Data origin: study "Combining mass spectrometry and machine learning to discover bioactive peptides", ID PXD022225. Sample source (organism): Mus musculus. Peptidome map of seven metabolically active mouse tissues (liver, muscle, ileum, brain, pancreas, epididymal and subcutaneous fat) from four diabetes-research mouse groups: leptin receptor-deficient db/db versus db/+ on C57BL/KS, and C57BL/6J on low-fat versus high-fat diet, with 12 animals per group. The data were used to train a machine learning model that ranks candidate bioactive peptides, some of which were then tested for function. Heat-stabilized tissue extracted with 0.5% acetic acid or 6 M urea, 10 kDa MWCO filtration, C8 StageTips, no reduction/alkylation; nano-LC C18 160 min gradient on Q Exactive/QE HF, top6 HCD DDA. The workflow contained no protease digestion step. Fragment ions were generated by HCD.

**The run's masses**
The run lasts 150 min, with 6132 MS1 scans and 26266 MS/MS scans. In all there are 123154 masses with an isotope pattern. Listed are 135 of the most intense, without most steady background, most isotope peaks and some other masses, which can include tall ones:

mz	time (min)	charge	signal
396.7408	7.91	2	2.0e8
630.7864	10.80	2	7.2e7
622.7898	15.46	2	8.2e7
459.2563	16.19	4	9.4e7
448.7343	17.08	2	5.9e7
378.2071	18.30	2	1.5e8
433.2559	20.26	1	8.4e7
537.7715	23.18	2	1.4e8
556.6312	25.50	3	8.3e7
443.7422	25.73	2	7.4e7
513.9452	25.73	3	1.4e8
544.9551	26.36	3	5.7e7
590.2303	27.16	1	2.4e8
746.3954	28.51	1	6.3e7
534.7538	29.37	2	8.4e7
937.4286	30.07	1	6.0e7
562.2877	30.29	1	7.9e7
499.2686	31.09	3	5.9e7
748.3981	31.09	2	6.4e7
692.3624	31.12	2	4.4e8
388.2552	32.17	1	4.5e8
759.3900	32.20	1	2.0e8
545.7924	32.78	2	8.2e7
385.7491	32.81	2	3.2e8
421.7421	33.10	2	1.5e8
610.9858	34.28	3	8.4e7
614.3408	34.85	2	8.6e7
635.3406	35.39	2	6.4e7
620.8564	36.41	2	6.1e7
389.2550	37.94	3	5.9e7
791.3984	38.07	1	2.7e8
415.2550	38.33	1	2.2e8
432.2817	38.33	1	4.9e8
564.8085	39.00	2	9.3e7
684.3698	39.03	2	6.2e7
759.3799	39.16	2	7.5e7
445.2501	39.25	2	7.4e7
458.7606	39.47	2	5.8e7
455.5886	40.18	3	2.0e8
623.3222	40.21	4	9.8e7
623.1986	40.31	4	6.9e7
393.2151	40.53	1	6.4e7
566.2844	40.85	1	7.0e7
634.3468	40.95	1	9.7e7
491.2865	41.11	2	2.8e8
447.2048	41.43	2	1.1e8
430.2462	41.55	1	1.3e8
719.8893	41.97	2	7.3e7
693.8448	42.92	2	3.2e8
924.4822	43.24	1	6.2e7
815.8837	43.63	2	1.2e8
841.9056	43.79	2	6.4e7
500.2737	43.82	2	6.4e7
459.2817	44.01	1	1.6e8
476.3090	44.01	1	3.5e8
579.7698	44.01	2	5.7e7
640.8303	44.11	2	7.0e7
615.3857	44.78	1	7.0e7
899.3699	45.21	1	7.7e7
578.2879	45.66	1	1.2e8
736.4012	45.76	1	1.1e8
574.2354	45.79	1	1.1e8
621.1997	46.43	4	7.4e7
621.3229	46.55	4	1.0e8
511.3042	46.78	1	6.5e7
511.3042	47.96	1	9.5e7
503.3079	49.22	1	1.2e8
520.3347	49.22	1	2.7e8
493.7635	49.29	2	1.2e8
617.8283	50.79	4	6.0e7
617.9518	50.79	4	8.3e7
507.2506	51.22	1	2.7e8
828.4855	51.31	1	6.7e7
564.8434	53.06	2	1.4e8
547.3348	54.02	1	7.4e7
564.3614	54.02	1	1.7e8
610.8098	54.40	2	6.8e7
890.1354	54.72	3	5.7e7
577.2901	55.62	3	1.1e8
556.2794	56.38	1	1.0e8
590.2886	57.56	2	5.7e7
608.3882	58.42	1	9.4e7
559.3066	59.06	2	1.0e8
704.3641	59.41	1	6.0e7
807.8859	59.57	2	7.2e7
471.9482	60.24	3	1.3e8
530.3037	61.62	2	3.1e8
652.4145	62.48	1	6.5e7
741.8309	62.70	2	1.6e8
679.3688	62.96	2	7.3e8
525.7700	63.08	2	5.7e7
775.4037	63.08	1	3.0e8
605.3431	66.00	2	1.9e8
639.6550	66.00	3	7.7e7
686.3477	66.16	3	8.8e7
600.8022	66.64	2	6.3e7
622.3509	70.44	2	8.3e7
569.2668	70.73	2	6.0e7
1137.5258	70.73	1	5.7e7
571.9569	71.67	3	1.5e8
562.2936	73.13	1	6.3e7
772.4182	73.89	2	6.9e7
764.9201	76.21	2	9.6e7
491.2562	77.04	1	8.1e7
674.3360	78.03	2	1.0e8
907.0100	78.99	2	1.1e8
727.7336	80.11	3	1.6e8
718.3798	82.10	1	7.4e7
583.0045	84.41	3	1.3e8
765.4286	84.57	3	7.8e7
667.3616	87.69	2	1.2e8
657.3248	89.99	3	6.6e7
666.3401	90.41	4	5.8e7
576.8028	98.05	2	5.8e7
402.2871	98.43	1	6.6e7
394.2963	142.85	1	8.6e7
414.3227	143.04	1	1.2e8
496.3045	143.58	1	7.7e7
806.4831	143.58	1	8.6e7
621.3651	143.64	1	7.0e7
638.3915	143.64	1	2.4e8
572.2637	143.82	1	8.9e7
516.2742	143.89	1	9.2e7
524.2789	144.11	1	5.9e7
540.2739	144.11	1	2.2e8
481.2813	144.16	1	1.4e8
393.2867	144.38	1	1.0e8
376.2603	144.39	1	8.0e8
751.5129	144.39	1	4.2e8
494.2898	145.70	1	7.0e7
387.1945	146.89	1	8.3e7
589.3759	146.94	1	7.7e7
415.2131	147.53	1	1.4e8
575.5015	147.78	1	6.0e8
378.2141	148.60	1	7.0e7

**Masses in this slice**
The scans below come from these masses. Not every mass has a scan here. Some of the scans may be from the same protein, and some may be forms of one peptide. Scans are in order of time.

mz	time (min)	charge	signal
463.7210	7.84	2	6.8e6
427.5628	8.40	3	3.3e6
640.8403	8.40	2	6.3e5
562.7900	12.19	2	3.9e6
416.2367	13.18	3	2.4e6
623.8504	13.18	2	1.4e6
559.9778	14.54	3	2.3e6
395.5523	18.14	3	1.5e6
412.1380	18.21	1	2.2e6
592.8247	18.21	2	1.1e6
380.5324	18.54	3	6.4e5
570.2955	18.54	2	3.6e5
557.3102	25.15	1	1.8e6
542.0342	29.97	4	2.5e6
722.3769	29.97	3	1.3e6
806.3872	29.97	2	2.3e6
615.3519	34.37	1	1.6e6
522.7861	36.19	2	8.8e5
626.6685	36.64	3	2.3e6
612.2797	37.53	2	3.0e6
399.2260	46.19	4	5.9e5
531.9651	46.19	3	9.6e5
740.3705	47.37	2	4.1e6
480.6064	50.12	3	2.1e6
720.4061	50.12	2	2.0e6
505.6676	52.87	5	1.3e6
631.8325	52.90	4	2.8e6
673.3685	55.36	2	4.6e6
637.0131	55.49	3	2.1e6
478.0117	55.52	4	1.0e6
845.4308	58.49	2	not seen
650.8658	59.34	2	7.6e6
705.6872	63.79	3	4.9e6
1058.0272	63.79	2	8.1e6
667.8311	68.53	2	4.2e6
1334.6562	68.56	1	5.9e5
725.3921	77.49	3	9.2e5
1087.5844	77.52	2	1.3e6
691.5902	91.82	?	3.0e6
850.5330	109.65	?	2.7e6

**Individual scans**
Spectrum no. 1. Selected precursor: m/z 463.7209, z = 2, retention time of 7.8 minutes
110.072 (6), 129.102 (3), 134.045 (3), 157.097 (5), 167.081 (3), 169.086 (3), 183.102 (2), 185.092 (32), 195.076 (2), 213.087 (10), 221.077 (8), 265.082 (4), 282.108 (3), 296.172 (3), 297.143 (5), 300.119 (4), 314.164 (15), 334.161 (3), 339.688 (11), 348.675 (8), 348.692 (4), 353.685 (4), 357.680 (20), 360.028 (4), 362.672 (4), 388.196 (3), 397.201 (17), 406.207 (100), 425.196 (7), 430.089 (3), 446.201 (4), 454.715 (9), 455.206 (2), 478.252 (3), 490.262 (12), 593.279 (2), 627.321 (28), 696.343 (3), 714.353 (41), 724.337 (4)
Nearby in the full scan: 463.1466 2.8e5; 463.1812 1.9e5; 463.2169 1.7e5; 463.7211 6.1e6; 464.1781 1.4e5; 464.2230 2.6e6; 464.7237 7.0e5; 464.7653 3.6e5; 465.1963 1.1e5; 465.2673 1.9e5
Interpretation: DPSHRISD (0.99)
Protein: Cholecystokinin (Cck, P09240)
Marked peaks: Imm-H 110.072, y1 134.045, a2 185.092, b2-H2O 195.076, b2 213.087, y2 221.077, b3-H2O 282.108, b5++ 297.143, b3 300.119, y5++ 314.164, y3 334.161, y6-H2O++ 348.675, b6++ 353.685, y6++ 357.680, b7-H2O++ 388.196, b7++ 397.201, y7++ 406.207, prec-H2O++ 454.715, prec-NH3++ 455.206, int. PSHR 478.252, y4 490.262, b5 593.279, y5 627.321, y6-H2O 696.343, y6 714.353

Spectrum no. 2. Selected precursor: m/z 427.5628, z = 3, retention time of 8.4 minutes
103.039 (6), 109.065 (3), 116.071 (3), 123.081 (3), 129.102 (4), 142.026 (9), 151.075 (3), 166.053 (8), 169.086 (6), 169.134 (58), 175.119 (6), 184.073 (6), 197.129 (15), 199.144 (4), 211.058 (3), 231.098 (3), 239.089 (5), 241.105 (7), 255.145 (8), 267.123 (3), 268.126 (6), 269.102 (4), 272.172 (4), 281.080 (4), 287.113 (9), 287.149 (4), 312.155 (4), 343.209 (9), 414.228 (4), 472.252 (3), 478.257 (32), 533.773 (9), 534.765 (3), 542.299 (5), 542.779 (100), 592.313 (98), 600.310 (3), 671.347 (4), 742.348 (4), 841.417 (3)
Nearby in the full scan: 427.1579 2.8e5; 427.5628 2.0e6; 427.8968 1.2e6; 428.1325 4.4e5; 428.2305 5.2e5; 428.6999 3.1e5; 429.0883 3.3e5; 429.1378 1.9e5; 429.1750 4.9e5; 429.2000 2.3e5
Interpretation: PVEQRAQEAPR (0.99)
Protein: Cholecystokinin (Cck, P09240)
Marked peaks: a2 169.134, y1 175.119, b2 197.129, y2-NH3 255.145, y2 272.172, y3 343.209, y7++ 414.228, y4 472.252, y8++ 478.257, y9-H2O++ 533.773, y9++ 542.779, y10++ 592.313, y5 600.310, y6 671.347

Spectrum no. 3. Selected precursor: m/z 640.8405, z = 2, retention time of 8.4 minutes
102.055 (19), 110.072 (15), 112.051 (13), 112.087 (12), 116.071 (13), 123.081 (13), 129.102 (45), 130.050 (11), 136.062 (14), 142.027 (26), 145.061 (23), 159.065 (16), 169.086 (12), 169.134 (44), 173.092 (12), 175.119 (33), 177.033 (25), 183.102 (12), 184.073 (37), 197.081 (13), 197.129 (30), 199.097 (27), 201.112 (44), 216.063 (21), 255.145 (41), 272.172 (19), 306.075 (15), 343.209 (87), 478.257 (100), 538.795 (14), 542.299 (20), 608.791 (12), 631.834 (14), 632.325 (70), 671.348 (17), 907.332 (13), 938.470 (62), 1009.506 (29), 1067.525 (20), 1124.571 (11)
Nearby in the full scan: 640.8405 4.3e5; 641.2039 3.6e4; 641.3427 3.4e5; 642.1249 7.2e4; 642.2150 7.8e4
Same neutral mass as scan 2, in a different charge state and at about the same time. Recurring here: scan 2's b2, y1, y2, y3, y6 and y8++.
Interpretation: PVEQRAQEAPR (0.99)
Protein: Cholecystokinin (Cck, P09240)
Marked peaks: Imm-E 102.055, Imm-R-NH3 112.087, a2 169.134, y1 175.119, b2 197.129, y2-NH3 255.145, y2 272.172, y3 343.209, y8++ 478.257, prec-H2O++ 631.834, prec-NH3++ 632.325, y6 671.348, b8 938.470, b9 1009.506, y9-NH3 1067.525

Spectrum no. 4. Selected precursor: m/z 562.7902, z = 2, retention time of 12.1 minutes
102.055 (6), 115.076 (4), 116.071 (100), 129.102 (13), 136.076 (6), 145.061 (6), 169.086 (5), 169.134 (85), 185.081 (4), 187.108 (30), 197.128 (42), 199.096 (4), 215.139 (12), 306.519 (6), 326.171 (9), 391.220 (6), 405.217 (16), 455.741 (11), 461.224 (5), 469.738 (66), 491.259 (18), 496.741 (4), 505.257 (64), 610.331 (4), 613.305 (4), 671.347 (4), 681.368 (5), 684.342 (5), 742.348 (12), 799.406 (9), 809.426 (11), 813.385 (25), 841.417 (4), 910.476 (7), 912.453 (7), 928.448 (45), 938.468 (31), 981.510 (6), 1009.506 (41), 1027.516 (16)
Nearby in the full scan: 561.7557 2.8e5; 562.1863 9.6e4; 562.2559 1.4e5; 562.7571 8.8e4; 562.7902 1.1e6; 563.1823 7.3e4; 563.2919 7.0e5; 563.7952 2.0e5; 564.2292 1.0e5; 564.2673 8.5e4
Against scan 3, the neutral mass is about 156.10 Da lighter. The peaks in common include scan 3's b2, b8 and b9. Moved by the same mass: scan 3's y2 to 116.071 (y1 here), y3 to 187.108 (y2 here).
Interpretation: PVEQRAQEAP (0.99)
Protein: Cholecystokinin (Cck, P09240)
Marked peaks: Imm-E 102.055, y1 116.071, a2 169.134, y2 187.108, b2 197.128, b3 326.171, b7++ 405.217, b8-NH3++ 461.224, b8++ 469.738, b9-NH3++ 496.741, b9++ 505.257, b5 610.331, y6 671.347, b6 681.368, y7 799.406, b7 809.426, a8 910.476, y8 928.448, b8 938.468, a9 981.510, b9 1009.506, y9 1027.516

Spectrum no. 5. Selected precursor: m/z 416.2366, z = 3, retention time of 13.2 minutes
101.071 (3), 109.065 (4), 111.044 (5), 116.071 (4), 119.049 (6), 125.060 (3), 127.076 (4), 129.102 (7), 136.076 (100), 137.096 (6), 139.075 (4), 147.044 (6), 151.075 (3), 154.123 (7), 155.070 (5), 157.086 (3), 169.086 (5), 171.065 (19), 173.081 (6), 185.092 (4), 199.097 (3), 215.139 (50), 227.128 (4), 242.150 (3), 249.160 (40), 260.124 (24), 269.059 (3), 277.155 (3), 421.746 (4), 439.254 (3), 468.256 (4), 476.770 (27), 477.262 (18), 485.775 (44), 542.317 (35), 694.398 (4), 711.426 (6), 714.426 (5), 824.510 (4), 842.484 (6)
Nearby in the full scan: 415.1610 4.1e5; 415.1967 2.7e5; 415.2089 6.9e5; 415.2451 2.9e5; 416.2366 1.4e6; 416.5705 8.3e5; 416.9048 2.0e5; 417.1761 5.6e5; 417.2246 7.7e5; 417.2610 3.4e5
Interpretation: YIQQVRKAPSG (0.99)
Protein: Cholecystokinin (Cck, P09240)
Marked peaks: Imm-Q 101.071, Imm-Y 136.076, int. PS 185.092, int. IQ 242.150, a2 249.160, y3 260.124, b2 277.155, y8++ 421.746, y9-H2O++ 476.770, y9-NH3++ 477.262, y9++ 485.775, y10++ 542.317, y7 714.426, y8 842.484

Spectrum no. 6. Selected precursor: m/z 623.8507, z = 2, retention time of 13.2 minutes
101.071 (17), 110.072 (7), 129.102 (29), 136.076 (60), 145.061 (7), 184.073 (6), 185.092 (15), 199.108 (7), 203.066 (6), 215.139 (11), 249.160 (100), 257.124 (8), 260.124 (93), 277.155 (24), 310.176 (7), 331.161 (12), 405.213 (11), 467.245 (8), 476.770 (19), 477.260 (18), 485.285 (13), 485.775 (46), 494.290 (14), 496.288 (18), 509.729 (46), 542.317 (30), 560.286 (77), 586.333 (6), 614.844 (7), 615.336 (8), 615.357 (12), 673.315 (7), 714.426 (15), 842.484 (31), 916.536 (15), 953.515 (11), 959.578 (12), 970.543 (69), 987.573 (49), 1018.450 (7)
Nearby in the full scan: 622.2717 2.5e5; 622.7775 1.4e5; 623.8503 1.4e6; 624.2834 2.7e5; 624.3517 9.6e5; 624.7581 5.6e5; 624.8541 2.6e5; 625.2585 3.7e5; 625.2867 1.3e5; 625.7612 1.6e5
The same neutral mass as scan 5, in a different charge state and at about the same time. Shared peaks include that scan's b2, y3, y7, y8, y9++ and y10++.
Interpretation: YIQQVRKAPSG (0.99)
Protein: Cholecystokinin (Cck, P09240)
Marked peaks: Imm-Q 101.071, Imm-Y 136.076, y2-H2O 145.061, int. PS 185.092, a2 249.160, int. QQ 257.124, y3 260.124, b2 277.155, y4 331.161, b3 405.213, y9-H2O++ 476.770, y9-NH3++ 477.260, b8-H2O++ 485.285, y9++ 485.775, b8++ 494.290, y10++ 542.317, b10++ 586.333, prec-H2O++ 614.844, prec-NH3++ 615.336, y6 615.357, y7 714.426, y8 842.484, b7 916.536, y9-NH3 953.515, a8 959.578, y9 970.543, b8 987.573

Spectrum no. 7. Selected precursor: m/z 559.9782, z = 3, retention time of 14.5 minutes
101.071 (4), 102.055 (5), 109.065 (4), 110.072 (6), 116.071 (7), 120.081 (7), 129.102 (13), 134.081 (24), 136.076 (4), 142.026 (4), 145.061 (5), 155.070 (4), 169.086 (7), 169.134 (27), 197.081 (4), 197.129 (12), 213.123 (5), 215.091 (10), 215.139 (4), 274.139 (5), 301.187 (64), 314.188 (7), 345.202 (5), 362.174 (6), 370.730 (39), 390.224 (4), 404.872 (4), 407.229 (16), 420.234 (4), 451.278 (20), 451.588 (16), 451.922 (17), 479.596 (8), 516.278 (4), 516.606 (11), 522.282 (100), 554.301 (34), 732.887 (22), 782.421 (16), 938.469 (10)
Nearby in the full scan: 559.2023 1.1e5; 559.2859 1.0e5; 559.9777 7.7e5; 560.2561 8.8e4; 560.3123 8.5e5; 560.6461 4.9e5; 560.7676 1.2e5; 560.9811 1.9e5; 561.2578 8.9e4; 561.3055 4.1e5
Interpretation: PVEQRAQEAPRRQL (0.60)
Protein: Cholecystokinin (Cck, P09240), if the peptide is right
Marked peaks: Imm-Q 101.071, Imm-E 102.055, a2 169.134, b2 197.129, y6++ 370.730, y11+++ 451.588, y11+++ isotope 451.922, prec-NH3+++ 554.301, y12-NH3++ 732.887, y13-NH3++ 782.421, b8 938.469

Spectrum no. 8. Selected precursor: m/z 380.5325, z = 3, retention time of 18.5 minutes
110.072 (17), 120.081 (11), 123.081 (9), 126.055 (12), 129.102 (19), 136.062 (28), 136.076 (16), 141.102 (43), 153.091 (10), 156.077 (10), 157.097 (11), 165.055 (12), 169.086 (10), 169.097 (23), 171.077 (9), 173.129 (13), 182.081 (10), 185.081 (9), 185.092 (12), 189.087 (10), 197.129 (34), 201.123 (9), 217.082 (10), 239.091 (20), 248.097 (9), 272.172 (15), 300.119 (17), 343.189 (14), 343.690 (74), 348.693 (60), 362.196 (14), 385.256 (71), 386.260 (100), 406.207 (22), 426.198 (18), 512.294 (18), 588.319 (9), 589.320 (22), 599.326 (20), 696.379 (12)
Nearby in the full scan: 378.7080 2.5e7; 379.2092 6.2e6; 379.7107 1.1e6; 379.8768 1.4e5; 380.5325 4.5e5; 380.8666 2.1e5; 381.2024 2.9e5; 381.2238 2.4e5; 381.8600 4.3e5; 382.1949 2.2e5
Interpretation: QSLDPSHRIS (0.90)
Protein: Cholecystokinin (Cck, P09240)
Marked peaks: Imm-H 110.072, y2-H2O 201.123, int. DPS 300.119, y6++ 348.693, y7++ 406.207, b4-H2O 426.198, y4 512.294, y5 599.326, y6 696.379

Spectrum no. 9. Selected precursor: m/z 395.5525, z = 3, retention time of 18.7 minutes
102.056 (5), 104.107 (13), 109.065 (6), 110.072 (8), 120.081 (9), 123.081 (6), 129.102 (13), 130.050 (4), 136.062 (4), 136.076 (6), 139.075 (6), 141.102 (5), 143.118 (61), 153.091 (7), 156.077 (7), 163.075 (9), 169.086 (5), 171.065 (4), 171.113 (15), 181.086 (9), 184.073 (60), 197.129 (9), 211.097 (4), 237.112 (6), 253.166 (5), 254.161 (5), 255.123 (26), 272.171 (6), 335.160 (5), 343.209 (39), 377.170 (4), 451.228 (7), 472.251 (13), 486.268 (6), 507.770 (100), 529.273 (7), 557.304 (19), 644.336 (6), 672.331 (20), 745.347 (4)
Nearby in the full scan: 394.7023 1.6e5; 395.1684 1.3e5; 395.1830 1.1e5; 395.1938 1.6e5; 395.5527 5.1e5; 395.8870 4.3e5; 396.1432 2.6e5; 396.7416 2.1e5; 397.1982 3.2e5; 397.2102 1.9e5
Interpretation: AVLRTDGEPRA (0.99)
Protein: Cholecystokinin (Cck, P09240)
Marked peaks: Imm-E 102.056, a2 143.118, b2 171.113, int. PR 254.161, y3 343.209, y8++ 451.228, y4 472.251, int. LRTD 486.268, y9++ 507.770, y5 529.273, y10++ 557.304, y7 745.347

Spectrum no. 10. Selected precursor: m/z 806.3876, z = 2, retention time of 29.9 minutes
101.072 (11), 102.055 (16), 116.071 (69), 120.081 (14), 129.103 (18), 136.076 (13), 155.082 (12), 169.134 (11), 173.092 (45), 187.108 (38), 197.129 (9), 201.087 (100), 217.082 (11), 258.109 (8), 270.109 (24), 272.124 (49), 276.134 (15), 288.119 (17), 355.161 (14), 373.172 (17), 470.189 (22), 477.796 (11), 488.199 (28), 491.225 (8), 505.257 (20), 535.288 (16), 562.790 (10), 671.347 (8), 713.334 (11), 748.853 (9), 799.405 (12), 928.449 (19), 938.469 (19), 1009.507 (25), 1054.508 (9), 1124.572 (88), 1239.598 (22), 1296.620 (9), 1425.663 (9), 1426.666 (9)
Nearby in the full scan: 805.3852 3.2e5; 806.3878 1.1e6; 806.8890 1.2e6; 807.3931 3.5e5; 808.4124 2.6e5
Against scan 4, this peptide measures about 487.19 Da heavier. Recurring here: that scan's y1, y2, y6, y7 and y8. Shifted by that mass, divided by the ion's charge: that scan's b7 to 1296.620 (b12 here), b8 to 1425.663 (b13 here), b8++ to 713.334 (b13++ here), b9++ to 748.853 (b14++ here).
Interpretation: AEATDPVEQRAQEAP (0.99)
Protein: Cholecystokinin (Cck, P09240)
Marked peaks: Imm-Q 101.072, Imm-E 102.055, y1 116.071, int. PV-CO 169.134, a2 173.092, y2 187.108, int. PV 197.129, b2 201.087, int. TD 217.082, int. EQ 258.109, int. ATD-H2O 270.109, b3 272.124, int. ATD 288.119, b4-H2O 355.161, b4 373.172, b5-H2O 470.189, b5 488.199, y9-H2O++ 505.257, y10++ 562.790, y6 671.347, b13++ 713.334, b14++ 748.853, y7 799.405, y8 928.449, y9-H2O 1009.507, y10 1124.572, y11 1239.598, b12 1296.620, b13 1425.663, b13 isotope 1426.666

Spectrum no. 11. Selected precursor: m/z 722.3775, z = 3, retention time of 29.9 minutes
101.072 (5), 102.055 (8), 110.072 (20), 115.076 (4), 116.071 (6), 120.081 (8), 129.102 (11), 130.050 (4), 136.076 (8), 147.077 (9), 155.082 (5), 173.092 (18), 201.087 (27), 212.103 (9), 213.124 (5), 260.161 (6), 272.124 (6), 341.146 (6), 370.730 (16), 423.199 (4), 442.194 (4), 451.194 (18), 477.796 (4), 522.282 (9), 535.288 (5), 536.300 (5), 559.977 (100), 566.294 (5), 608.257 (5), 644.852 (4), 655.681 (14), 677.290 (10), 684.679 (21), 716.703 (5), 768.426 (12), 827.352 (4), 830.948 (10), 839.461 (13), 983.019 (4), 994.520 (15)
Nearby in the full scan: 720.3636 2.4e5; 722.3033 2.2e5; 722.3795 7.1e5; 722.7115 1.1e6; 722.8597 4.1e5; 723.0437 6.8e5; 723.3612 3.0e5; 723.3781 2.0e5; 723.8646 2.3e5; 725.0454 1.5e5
Against scan 10, the neutral mass is about 553.35 Da heavier. Shared peaks include that scan's b2 and b3. Shifted by that mass, divided by the ion's charge: scan 10's y10++ to 839.461 (y14++ here).
Interpretation: AEATDPVEQRAQEAPRRQL (0.90)
Protein: Cholecystokinin (Cck, P09240)
Marked peaks: Imm-Q 101.072, Imm-E 102.055, a2 173.092, b2 201.087, y2 260.161, b3 272.124, y6++ 370.730, y17+++ 655.681, prec-NH3+++ 716.703, y14-NH3++ 830.948, y14++ 839.461, y17++ 983.019

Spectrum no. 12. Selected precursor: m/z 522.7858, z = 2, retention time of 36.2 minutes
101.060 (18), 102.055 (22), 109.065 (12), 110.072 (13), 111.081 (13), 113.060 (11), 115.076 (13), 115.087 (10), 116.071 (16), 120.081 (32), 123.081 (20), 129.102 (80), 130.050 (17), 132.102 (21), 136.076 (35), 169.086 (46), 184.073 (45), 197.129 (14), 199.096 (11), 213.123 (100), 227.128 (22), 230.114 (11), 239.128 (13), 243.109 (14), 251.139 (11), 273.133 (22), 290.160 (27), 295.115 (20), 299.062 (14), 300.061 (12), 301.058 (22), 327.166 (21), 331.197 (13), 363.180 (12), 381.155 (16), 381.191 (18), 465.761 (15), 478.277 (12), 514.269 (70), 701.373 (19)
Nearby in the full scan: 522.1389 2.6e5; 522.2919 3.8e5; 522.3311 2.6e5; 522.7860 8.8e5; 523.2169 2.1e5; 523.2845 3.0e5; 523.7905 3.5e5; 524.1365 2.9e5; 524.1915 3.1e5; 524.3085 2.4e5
Interpretation: not identified

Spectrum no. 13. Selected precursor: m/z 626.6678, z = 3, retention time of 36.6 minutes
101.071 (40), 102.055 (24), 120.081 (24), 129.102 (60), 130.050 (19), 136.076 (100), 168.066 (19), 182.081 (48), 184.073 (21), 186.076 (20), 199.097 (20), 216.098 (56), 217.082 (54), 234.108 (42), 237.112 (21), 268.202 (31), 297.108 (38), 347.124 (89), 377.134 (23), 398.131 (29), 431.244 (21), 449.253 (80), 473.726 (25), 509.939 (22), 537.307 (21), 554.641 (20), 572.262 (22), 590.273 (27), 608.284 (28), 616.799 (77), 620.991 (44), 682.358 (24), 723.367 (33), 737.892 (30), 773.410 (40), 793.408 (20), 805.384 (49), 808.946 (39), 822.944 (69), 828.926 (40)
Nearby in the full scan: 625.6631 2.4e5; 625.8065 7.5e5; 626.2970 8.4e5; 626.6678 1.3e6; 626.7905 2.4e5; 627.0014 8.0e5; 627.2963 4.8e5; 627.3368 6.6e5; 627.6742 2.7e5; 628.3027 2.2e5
Interpretation: (ac)-SRIYQDSALRNKAVQS (0.90)
Protein: Arpin (Arpin, Q9D0A3)
Marked peaks: Imm-Q 101.071, a1 102.055, b1 130.050, Imm-Y 136.076, y2-H2O 216.098, y2-NH3 217.082, y2 234.108, y10++ 537.307, prec-NH3+++ 620.991, b12++ 737.892, b13++ 773.410, b6 805.384, b14++ 822.944

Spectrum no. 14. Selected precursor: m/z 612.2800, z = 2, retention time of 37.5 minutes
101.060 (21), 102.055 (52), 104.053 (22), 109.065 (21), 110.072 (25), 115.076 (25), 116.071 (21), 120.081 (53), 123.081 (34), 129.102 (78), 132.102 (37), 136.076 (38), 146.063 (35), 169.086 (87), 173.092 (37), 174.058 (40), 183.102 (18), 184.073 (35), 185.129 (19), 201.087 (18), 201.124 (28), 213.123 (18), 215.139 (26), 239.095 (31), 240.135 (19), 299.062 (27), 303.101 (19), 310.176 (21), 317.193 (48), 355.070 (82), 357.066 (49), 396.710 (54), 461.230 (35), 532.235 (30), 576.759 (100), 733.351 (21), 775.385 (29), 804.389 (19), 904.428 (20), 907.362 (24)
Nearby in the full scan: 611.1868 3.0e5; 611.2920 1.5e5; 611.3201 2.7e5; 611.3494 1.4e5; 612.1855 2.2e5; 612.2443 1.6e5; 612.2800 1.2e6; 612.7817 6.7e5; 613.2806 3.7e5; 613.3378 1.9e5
Interpretation: (ac)-MEEGFRDRAA (0.99)
Protein: Synaptic vesicle glycoprotein 2A (Sv2a, Q9JIS5)
Marked peaks: Imm-E 102.055, Imm-M 104.053, Imm-F 120.081, a1 146.063, b1 174.058, b2 303.101, y3 317.193, y7++ 396.710, y8++ 461.230, b8++ 532.235, y7-NH3 775.385, y8-NH3 904.428, b7 907.362

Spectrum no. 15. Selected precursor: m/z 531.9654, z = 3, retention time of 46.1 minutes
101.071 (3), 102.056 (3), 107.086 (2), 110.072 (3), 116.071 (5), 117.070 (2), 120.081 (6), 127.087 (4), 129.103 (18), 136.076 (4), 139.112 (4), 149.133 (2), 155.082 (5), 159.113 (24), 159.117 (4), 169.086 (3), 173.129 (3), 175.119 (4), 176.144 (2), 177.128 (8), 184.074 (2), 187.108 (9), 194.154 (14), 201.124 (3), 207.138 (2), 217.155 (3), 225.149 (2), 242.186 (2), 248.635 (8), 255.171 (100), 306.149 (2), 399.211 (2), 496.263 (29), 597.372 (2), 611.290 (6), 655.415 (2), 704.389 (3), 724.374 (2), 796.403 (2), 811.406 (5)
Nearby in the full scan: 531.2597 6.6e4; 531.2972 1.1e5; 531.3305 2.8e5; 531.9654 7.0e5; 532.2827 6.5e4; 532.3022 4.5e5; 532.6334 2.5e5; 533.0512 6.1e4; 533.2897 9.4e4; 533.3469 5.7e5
Interpretation: SVLKNLQSLDPSHR (0.99)
Protein: Cholecystokinin (Cck, P09240)
Marked peaks: Imm-Q 101.071, Imm-H 110.072, a2 159.113, y1 175.119, b2 187.108, y4++ 248.635, y5++ 306.149, y3 399.211, y4 496.263, y5 611.290, b6 655.415, y12++ 704.389, y6 724.374, y7 811.406

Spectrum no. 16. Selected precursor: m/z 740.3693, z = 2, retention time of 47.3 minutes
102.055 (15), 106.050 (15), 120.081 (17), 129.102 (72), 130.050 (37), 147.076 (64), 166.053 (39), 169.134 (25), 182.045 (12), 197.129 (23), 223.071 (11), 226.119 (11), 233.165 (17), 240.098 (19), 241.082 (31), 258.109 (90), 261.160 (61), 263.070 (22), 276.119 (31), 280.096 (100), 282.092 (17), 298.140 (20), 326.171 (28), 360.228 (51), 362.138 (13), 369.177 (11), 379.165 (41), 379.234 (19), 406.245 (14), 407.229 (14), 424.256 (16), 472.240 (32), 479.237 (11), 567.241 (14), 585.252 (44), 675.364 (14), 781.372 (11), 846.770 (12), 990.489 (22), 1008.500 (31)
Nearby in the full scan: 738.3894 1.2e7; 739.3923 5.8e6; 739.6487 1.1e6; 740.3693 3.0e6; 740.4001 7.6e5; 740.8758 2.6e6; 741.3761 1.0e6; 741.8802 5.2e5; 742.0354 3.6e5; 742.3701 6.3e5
Interpretation: QPVVPAEATDPVEQ (0.90)
Protein: Cholecystokinin (Cck, P09240)
Marked peaks: Imm-E 102.055, y1-NH3 130.050, y1 147.076, b2 226.119, y2-H2O 258.109, y2 276.119, int. PAE 298.140, int. PVE 326.171, int. PAEA 369.177, b4-H2O 406.245, b4-NH3 407.229, b4 424.256, y4 472.240, int. PAEATD 585.252, b10-H2O 990.489, b10 1008.500

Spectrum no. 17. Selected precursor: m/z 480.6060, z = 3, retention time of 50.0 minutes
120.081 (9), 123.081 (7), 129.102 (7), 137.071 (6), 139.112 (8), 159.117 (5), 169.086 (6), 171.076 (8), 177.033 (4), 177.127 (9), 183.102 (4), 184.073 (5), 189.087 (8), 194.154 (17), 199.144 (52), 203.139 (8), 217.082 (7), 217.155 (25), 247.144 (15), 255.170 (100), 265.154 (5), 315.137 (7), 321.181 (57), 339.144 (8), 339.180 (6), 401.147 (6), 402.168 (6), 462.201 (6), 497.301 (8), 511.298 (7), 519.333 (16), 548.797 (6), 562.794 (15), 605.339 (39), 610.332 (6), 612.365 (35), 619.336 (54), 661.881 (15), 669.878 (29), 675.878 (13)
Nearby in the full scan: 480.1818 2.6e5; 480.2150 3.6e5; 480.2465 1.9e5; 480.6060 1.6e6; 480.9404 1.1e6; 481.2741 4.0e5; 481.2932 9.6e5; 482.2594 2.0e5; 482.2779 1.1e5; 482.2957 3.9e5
Interpretation: TDGEPRARLGALLA (0.90)
Protein: Cholecystokinin (Cck, P09240)
Marked peaks: a2 189.087, y2 203.139, b2 217.082, y10++ 519.333, b11++ 562.794, b12-H2O++ 610.332, y12++ 612.365, b12++ 619.336, y13++ 669.878, b13++ 675.878

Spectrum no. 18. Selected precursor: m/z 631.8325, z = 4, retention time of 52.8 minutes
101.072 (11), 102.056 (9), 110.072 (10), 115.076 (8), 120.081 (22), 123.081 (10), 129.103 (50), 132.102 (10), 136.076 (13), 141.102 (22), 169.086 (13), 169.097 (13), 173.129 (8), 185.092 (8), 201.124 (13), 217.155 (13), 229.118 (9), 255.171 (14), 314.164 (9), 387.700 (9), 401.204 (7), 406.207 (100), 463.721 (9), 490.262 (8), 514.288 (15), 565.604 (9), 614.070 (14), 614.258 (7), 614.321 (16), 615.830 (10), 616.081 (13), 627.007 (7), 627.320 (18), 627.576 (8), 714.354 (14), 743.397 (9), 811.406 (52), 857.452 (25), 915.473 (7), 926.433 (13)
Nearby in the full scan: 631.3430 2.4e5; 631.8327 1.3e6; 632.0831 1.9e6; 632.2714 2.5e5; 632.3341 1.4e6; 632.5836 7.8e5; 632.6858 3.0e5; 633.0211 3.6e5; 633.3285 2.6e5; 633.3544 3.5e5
Relative to scan 1, this peptide measures about 1597.87 Da heavier. Recurring here: that scan's y4, y5, y5++, y6 and y7++.
Interpretation: APSGRM(ox)SVLKNLQSLDPSHRISD (0.90)
Protein: Cholecystokinin (Cck, P09240)
Marked peaks: Imm-Q 101.072, Imm-H 110.072, a2 141.102, b2 169.097, int. SL-CO 173.129, int. PS 185.092, int. SL 201.124, int. LD 229.118, y5++ 314.164, y7++ 406.207, y8++ 463.721, y4 490.262, y22++++ 614.070, y22++++ isotope 614.321, prec-CH4SO++++ 615.830, prec-CH4SO++++ isotope 616.081, y5 627.320, prec-NH3++++ 627.576, y6 714.354, b14++ 743.397, y7 811.406, b16++ 857.452, b9 915.473, y8 926.433

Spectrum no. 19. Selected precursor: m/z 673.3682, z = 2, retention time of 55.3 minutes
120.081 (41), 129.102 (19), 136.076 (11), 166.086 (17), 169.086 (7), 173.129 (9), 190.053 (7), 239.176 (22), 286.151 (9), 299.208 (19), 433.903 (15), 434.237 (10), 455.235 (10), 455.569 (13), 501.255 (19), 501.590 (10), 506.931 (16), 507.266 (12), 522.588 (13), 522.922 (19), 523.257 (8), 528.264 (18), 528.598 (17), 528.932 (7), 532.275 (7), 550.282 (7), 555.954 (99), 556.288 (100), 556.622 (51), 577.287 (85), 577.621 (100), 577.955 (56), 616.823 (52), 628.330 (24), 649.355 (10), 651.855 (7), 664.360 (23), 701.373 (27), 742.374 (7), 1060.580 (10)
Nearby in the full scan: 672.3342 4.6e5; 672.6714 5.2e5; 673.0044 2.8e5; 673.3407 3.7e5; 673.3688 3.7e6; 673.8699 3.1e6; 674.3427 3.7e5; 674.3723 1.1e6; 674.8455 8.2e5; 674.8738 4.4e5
Interpretation: (ac)-SRYLRPPNTSL (0.60)
Protein: Serine/arginine-rich splicing factor 10 (Srsf10, Q9R0U0), if the peptide is right
Marked peaks: Imm-Y 136.076, b2 286.151, y6 628.330, prec-H2O++ 664.360, b5-NH3 701.373, y9 1060.580

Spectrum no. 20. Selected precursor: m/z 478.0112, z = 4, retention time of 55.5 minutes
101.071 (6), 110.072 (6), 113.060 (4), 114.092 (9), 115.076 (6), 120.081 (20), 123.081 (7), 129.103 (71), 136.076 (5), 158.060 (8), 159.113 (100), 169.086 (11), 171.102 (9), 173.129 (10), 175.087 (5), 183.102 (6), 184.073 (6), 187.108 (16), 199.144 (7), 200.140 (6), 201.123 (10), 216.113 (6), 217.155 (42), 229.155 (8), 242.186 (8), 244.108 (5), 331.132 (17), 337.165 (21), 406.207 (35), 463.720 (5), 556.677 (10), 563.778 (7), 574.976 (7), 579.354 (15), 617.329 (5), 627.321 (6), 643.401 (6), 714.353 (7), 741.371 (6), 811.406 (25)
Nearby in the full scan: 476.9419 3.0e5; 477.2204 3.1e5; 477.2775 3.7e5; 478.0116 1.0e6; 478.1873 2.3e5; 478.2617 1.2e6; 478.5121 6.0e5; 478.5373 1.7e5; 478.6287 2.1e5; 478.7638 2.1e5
Against scan 15, the neutral mass is about 315.14 Da heavier. Recurring here: scan 15's b2. Shifted by that mass, divided by the ion's charge: that scan's y3 to 714.353 (y6 here), y4 to 811.406 (y7 here), y4++ to 406.207 (y7++ here), y5++ to 463.720 (y8++ here).
Interpretation: SVLKNLQSLDPSHRISD (0.90)
Protein: Cholecystokinin (Cck, P09240)
Marked peaks: Imm-Q 101.071, Imm-H 110.072, a2 159.113, b2 187.108, y7++ 406.207, y8++ 463.720, y10++ 563.778, y15+++ 574.976, y5 627.321, y6 714.353, y13++ 741.371, y7 811.406

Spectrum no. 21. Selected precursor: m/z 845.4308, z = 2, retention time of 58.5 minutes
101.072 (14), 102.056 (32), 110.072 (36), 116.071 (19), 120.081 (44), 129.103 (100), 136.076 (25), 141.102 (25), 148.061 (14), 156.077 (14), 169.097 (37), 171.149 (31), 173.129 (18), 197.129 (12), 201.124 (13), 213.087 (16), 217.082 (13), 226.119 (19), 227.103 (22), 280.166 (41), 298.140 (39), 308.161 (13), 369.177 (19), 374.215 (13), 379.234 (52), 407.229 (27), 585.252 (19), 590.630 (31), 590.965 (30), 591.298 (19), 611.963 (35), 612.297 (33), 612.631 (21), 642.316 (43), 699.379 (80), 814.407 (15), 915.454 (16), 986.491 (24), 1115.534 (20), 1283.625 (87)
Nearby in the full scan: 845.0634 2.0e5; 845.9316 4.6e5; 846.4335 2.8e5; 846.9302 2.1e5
Interpretation: (pyro)-QPVVPAEATDPVEQRA (0.99)
Protein: Cholecystokinin (Cck, P09240)
Marked peaks: Imm-Q 101.072, Imm-E 102.056, a3 280.166, int. PAE 298.140, b3 308.161, int. PAEA 369.177, y3 374.215, a4 379.234, b4 407.229, int. PAEATD 585.252, y12++ 642.316, y6 699.379, y7 814.407, y8 915.454, y9 986.491, y10 1115.534, y12 1283.625

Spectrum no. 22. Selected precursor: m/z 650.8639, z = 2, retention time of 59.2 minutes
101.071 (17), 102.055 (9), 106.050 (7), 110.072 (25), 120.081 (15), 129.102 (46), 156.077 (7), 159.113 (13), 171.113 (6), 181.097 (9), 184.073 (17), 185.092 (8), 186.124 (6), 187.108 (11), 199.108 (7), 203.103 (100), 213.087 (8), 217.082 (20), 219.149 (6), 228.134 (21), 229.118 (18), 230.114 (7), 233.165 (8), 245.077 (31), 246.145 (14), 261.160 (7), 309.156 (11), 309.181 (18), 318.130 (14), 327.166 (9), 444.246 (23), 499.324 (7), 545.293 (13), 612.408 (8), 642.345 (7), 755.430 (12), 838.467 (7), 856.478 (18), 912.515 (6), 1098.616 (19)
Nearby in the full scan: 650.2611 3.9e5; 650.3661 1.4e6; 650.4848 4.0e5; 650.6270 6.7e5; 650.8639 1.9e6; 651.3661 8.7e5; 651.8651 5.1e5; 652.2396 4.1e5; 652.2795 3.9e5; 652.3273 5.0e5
Relative to scan 15, the neutral mass is about 293.16 Da lighter. The peaks in common include that scan's b2. Moved by the same mass: that scan's y3 to 106.050 (y1 here), y4 to 203.103 (y2 here), y5 to 318.130 (y3 here).
Interpretation: SVLKNLQSLDPS (0.90)
Protein: Cholecystokinin (Cck, P09240)
Marked peaks: Imm-Q 101.071, y1 106.050, a2 159.113, y2-H2O 185.092, b2 187.108, y2 203.103, y3 318.130, prec-NH3++ 642.345, b10 1098.616

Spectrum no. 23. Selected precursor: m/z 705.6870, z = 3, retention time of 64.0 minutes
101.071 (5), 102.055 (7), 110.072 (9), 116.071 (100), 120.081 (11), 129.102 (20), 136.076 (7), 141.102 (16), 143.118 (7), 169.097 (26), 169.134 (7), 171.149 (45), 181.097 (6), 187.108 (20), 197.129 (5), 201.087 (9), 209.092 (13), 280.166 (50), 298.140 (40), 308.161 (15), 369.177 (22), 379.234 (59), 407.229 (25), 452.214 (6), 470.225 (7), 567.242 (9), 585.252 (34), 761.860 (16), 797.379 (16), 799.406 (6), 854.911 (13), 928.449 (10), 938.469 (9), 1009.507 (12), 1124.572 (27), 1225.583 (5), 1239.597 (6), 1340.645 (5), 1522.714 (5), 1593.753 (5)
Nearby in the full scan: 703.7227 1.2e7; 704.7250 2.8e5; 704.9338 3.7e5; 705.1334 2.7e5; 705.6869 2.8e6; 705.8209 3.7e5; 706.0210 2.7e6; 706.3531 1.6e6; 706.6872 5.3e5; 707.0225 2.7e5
Relative to scan 21, this peptide measures about 425.19 Da heavier. Shared peaks include scan 21's b3 and b4. Moved by the same mass, divided by the ion's charge: scan 21's y3 to 799.406 (y7 here), y6 to 1124.572 (y10 here), y7 to 1239.597 (y11 here), y8 to 1340.645 (y12 here), y12++ to 854.911 (y16++ here).
Interpretation: (pyro)-QPVVPAEATDPVEQRAQEAP (0.99)
Protein: Cholecystokinin (Cck, P09240)
Marked peaks: Imm-Q 101.071, Imm-E 102.055, y1 116.071, y2-H2O 169.097, int. PV-CO 169.134, a2 181.097, y2 187.108, int. PV 197.129, int. AE 201.087, b2 209.092, a3 280.166, y3-H2O 298.140, b3 308.161, int. PAEA 369.177, a4 379.234, b4 407.229, int. PAEAT 470.225, int. PAEATD 585.252, y14-H2O++ 761.860, y15-H2O++ 797.379, y7 799.406, y16++ 854.911, y8 928.449, y9-H2O 1009.507, y10 1124.572, y11 1239.597, y12 1340.645, y14-H2O 1522.714, y15-H2O 1593.753

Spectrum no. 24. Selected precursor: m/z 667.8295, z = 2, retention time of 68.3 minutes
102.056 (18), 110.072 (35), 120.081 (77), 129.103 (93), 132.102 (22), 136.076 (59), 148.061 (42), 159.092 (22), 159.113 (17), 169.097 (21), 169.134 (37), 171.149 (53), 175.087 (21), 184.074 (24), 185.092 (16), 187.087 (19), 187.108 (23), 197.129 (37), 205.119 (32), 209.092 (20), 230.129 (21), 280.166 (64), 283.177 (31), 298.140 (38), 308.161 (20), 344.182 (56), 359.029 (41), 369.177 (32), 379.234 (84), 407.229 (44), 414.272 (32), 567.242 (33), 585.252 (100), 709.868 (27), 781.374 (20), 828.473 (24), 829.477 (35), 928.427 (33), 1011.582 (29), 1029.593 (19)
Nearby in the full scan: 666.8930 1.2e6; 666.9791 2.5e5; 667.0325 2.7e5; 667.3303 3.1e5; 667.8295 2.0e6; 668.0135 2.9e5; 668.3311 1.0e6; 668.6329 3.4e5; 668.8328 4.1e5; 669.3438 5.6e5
Compared with scan 21, the neutral mass is about 355.20 Da lighter. Recurring here: scan 21's b3 and b4. Shifted by that mass: scan 21's y6 to 344.182 (y3 here), y12 to 928.427 (y9 here).
Interpretation: (pyro)-QPVVPAEATDPVE (0.90)
Protein: Cholecystokinin (Cck, P09240)
Marked peaks: Imm-E 102.056, y1 148.061, b2 209.092, a3 280.166, b3 308.161, y3 344.182, a4 379.234, b4 407.229, y9 928.427

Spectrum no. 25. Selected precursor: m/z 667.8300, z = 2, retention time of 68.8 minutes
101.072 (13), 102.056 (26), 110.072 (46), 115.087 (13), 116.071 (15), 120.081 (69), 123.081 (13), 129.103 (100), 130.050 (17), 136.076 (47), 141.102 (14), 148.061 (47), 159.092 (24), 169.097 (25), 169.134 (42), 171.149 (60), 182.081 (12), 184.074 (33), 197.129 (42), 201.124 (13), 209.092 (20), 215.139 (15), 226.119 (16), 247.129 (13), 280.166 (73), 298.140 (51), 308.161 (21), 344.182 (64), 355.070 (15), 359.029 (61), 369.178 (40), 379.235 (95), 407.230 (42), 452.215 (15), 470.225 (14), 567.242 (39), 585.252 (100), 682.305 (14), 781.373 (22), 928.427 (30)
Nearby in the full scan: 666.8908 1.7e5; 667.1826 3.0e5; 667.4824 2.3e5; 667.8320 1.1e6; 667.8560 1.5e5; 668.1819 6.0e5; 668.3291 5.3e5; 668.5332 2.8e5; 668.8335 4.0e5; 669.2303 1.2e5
The same precursor as scan 24. Recurring here: scan 24's b2, b3, b4, y1, y3 and y9.
Interpretation: (pyro)-QPVVPAEATDPVE (0.99)
Protein: Cholecystokinin (Cck, P09240)
Marked peaks: Imm-Q 101.072, Imm-E 102.056, y1-H2O 130.050, y1 148.061, b2 209.092, y2 247.129, a3 280.166, int. PAE 298.140, b3 308.161, y3 344.182, int. PAEA 369.178, a4 379.235, b4 407.230, int. PAEAT 470.225, int. PAEATD 585.252, y9 928.427

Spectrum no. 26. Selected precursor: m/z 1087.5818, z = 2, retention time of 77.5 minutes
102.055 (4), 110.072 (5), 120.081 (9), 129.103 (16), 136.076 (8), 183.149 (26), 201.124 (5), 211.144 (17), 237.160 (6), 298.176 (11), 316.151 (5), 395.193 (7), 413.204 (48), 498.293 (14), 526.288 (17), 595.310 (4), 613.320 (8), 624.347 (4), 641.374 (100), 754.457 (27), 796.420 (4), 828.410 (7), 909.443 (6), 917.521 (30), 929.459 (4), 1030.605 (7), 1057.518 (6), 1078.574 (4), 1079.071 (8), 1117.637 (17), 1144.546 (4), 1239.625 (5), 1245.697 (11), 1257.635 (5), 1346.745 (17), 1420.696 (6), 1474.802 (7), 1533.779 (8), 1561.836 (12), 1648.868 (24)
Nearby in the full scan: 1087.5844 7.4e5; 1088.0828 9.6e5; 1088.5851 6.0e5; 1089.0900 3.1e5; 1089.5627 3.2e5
Interpretation: PLSDISSQTQSIYIPRGVNV (0.99)
Protein: V-type proton ATPase catalytic subunit A (Atp6v1a, P50516)
Marked peaks: Imm-Y 136.076, a2 183.149, int. LS 201.124, b2 211.144, b3 298.176, int. LSD 316.151, b4-H2O 395.193, b4 413.204, a5 498.293, b5 526.288, b6-H2O 595.310, b6 613.320, y6-NH3 624.347, y6 641.374, y7 754.457, b8 828.410, y8 917.521, b9 929.459, y9 1030.605, b10 1057.518, prec-H2O++ 1078.574, prec-NH3++ 1079.071, y10 1117.637, b11 1144.546, b12-H2O 1239.625, y11 1245.697, b12 1257.635, y12 1346.745, b13 1420.696, y13 1474.802, b14 1533.779, y14 1561.836, y15 1648.868

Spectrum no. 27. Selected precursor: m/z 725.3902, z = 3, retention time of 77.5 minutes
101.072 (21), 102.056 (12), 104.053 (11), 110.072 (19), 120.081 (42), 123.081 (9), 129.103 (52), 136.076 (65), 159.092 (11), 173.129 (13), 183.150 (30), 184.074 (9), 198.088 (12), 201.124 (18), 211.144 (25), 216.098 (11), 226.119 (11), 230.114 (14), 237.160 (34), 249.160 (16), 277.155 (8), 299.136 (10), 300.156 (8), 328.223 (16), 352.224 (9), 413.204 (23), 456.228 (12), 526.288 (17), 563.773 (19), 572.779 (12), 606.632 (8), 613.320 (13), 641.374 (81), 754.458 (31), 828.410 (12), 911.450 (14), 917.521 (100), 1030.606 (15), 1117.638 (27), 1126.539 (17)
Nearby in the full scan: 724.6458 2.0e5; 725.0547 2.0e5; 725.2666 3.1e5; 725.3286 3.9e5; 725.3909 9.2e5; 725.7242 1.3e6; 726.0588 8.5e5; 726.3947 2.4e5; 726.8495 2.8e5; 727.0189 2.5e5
The same neutral mass as scan 26, at another charge and at about the same time. Recurring here: scan 26's b5, b6, b8, y6, y7, y8, y9 and y10.
Interpretation: PLSDISSQTQSIYIPRGVNV (0.99)
Protein: V-type proton ATPase catalytic subunit A (Atp6v1a, P50516)
Marked peaks: Imm-Q 101.072, Imm-Y 136.076, int. LS-CO 173.129, a2 183.150, int. SQ-H2O 198.088, int. LS 201.124, b2 211.144, int. SQ 216.098, int. QT 230.114, int. IY-CO 249.160, int. IY 277.155, b4 413.204, b5 526.288, b6 613.320, y6 641.374, y7 754.458, b8 828.410, b9-H2O 911.450, y8 917.521, y9 1030.606, y10 1117.638, b11-H2O 1126.539

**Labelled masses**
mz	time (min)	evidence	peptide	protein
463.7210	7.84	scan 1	DPSHRISD	Cck
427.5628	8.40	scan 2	PVEQRAQEAPR	Cck
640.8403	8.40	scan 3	PVEQRAQEAPR	Cck
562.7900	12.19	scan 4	PVEQRAQEAP	Cck
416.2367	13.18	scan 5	YIQQVRKAPSG	Cck
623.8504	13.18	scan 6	YIQQVRKAPSG	Cck
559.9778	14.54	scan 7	PVEQRAQEAPRRQL (uncertain)	Cck, if the peptide is right
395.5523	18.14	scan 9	AVLRTDGEPRA	Cck
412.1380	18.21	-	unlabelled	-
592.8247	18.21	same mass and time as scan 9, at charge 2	AVLRTDGEPRA	Cck
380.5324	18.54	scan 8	QSLDPSHRIS	Cck
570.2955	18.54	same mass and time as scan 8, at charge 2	QSLDPSHRIS	Cck
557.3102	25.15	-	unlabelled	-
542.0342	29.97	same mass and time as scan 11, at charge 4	AEATDPVEQRAQEAPRRQL	Cck
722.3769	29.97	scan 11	AEATDPVEQRAQEAPRRQL	Cck
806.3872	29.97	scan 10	AEATDPVEQRAQEAP	Cck
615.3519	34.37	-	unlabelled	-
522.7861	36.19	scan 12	unlabelled	-
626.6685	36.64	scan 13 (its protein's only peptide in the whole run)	(ac)-SRIYQDSALRNKAVQS	Arpin (rests on one peptide)
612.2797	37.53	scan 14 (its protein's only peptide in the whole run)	(ac)-MEEGFRDRAA	Sv2a (rests on one peptide)
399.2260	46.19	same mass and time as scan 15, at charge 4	SVLKNLQSLDPSHR	Cck
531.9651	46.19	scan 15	SVLKNLQSLDPSHR	Cck
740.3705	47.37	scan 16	QPVVPAEATDPVEQ	Cck
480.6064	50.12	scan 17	TDGEPRARLGALLA	Cck
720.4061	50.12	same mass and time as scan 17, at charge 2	TDGEPRARLGALLA	Cck
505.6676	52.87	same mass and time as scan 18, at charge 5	APSGRM(ox)SVLKNLQSLDPSHRISD	Cck
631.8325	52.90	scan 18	APSGRM(ox)SVLKNLQSLDPSHRISD	Cck
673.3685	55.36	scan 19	(ac)-SRYLRPPNTSL (uncertain)	Srsf10, if the peptide is right
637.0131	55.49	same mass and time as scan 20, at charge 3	SVLKNLQSLDPSHRISD	Cck
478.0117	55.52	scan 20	SVLKNLQSLDPSHRISD	Cck
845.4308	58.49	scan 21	(pyro)-QPVVPAEATDPVEQRA	Cck
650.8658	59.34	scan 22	SVLKNLQSLDPS	Cck
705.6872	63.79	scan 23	(pyro)-QPVVPAEATDPVEQRAQEAP	Cck
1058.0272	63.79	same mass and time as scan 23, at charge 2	(pyro)-QPVVPAEATDPVEQRAQEAP	Cck
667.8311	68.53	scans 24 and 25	(pyro)-QPVVPAEATDPVE	Cck
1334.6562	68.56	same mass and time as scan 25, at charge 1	(pyro)-QPVVPAEATDPVE	Cck
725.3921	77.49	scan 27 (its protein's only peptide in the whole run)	PLSDISSQTQSIYIPRGVNV	Atp6v1a (rests on one peptide)
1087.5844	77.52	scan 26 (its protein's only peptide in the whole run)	PLSDISSQTQSIYIPRGVNV	Atp6v1a (rests on one peptide)
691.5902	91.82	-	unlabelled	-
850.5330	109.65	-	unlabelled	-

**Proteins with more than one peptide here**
- Scans 1, 2, 3, 4, 5, 6, 8, 9, 10, 11, 15, 16, 17, 18, 20, 21, 22, 23, 24 and 25: 17 peptides of Cholecystokinin (Cck, P09240). These scans cover residues 21-44, 46-63 and 65-94 of its 115 residues. Scan 7 may belong here too.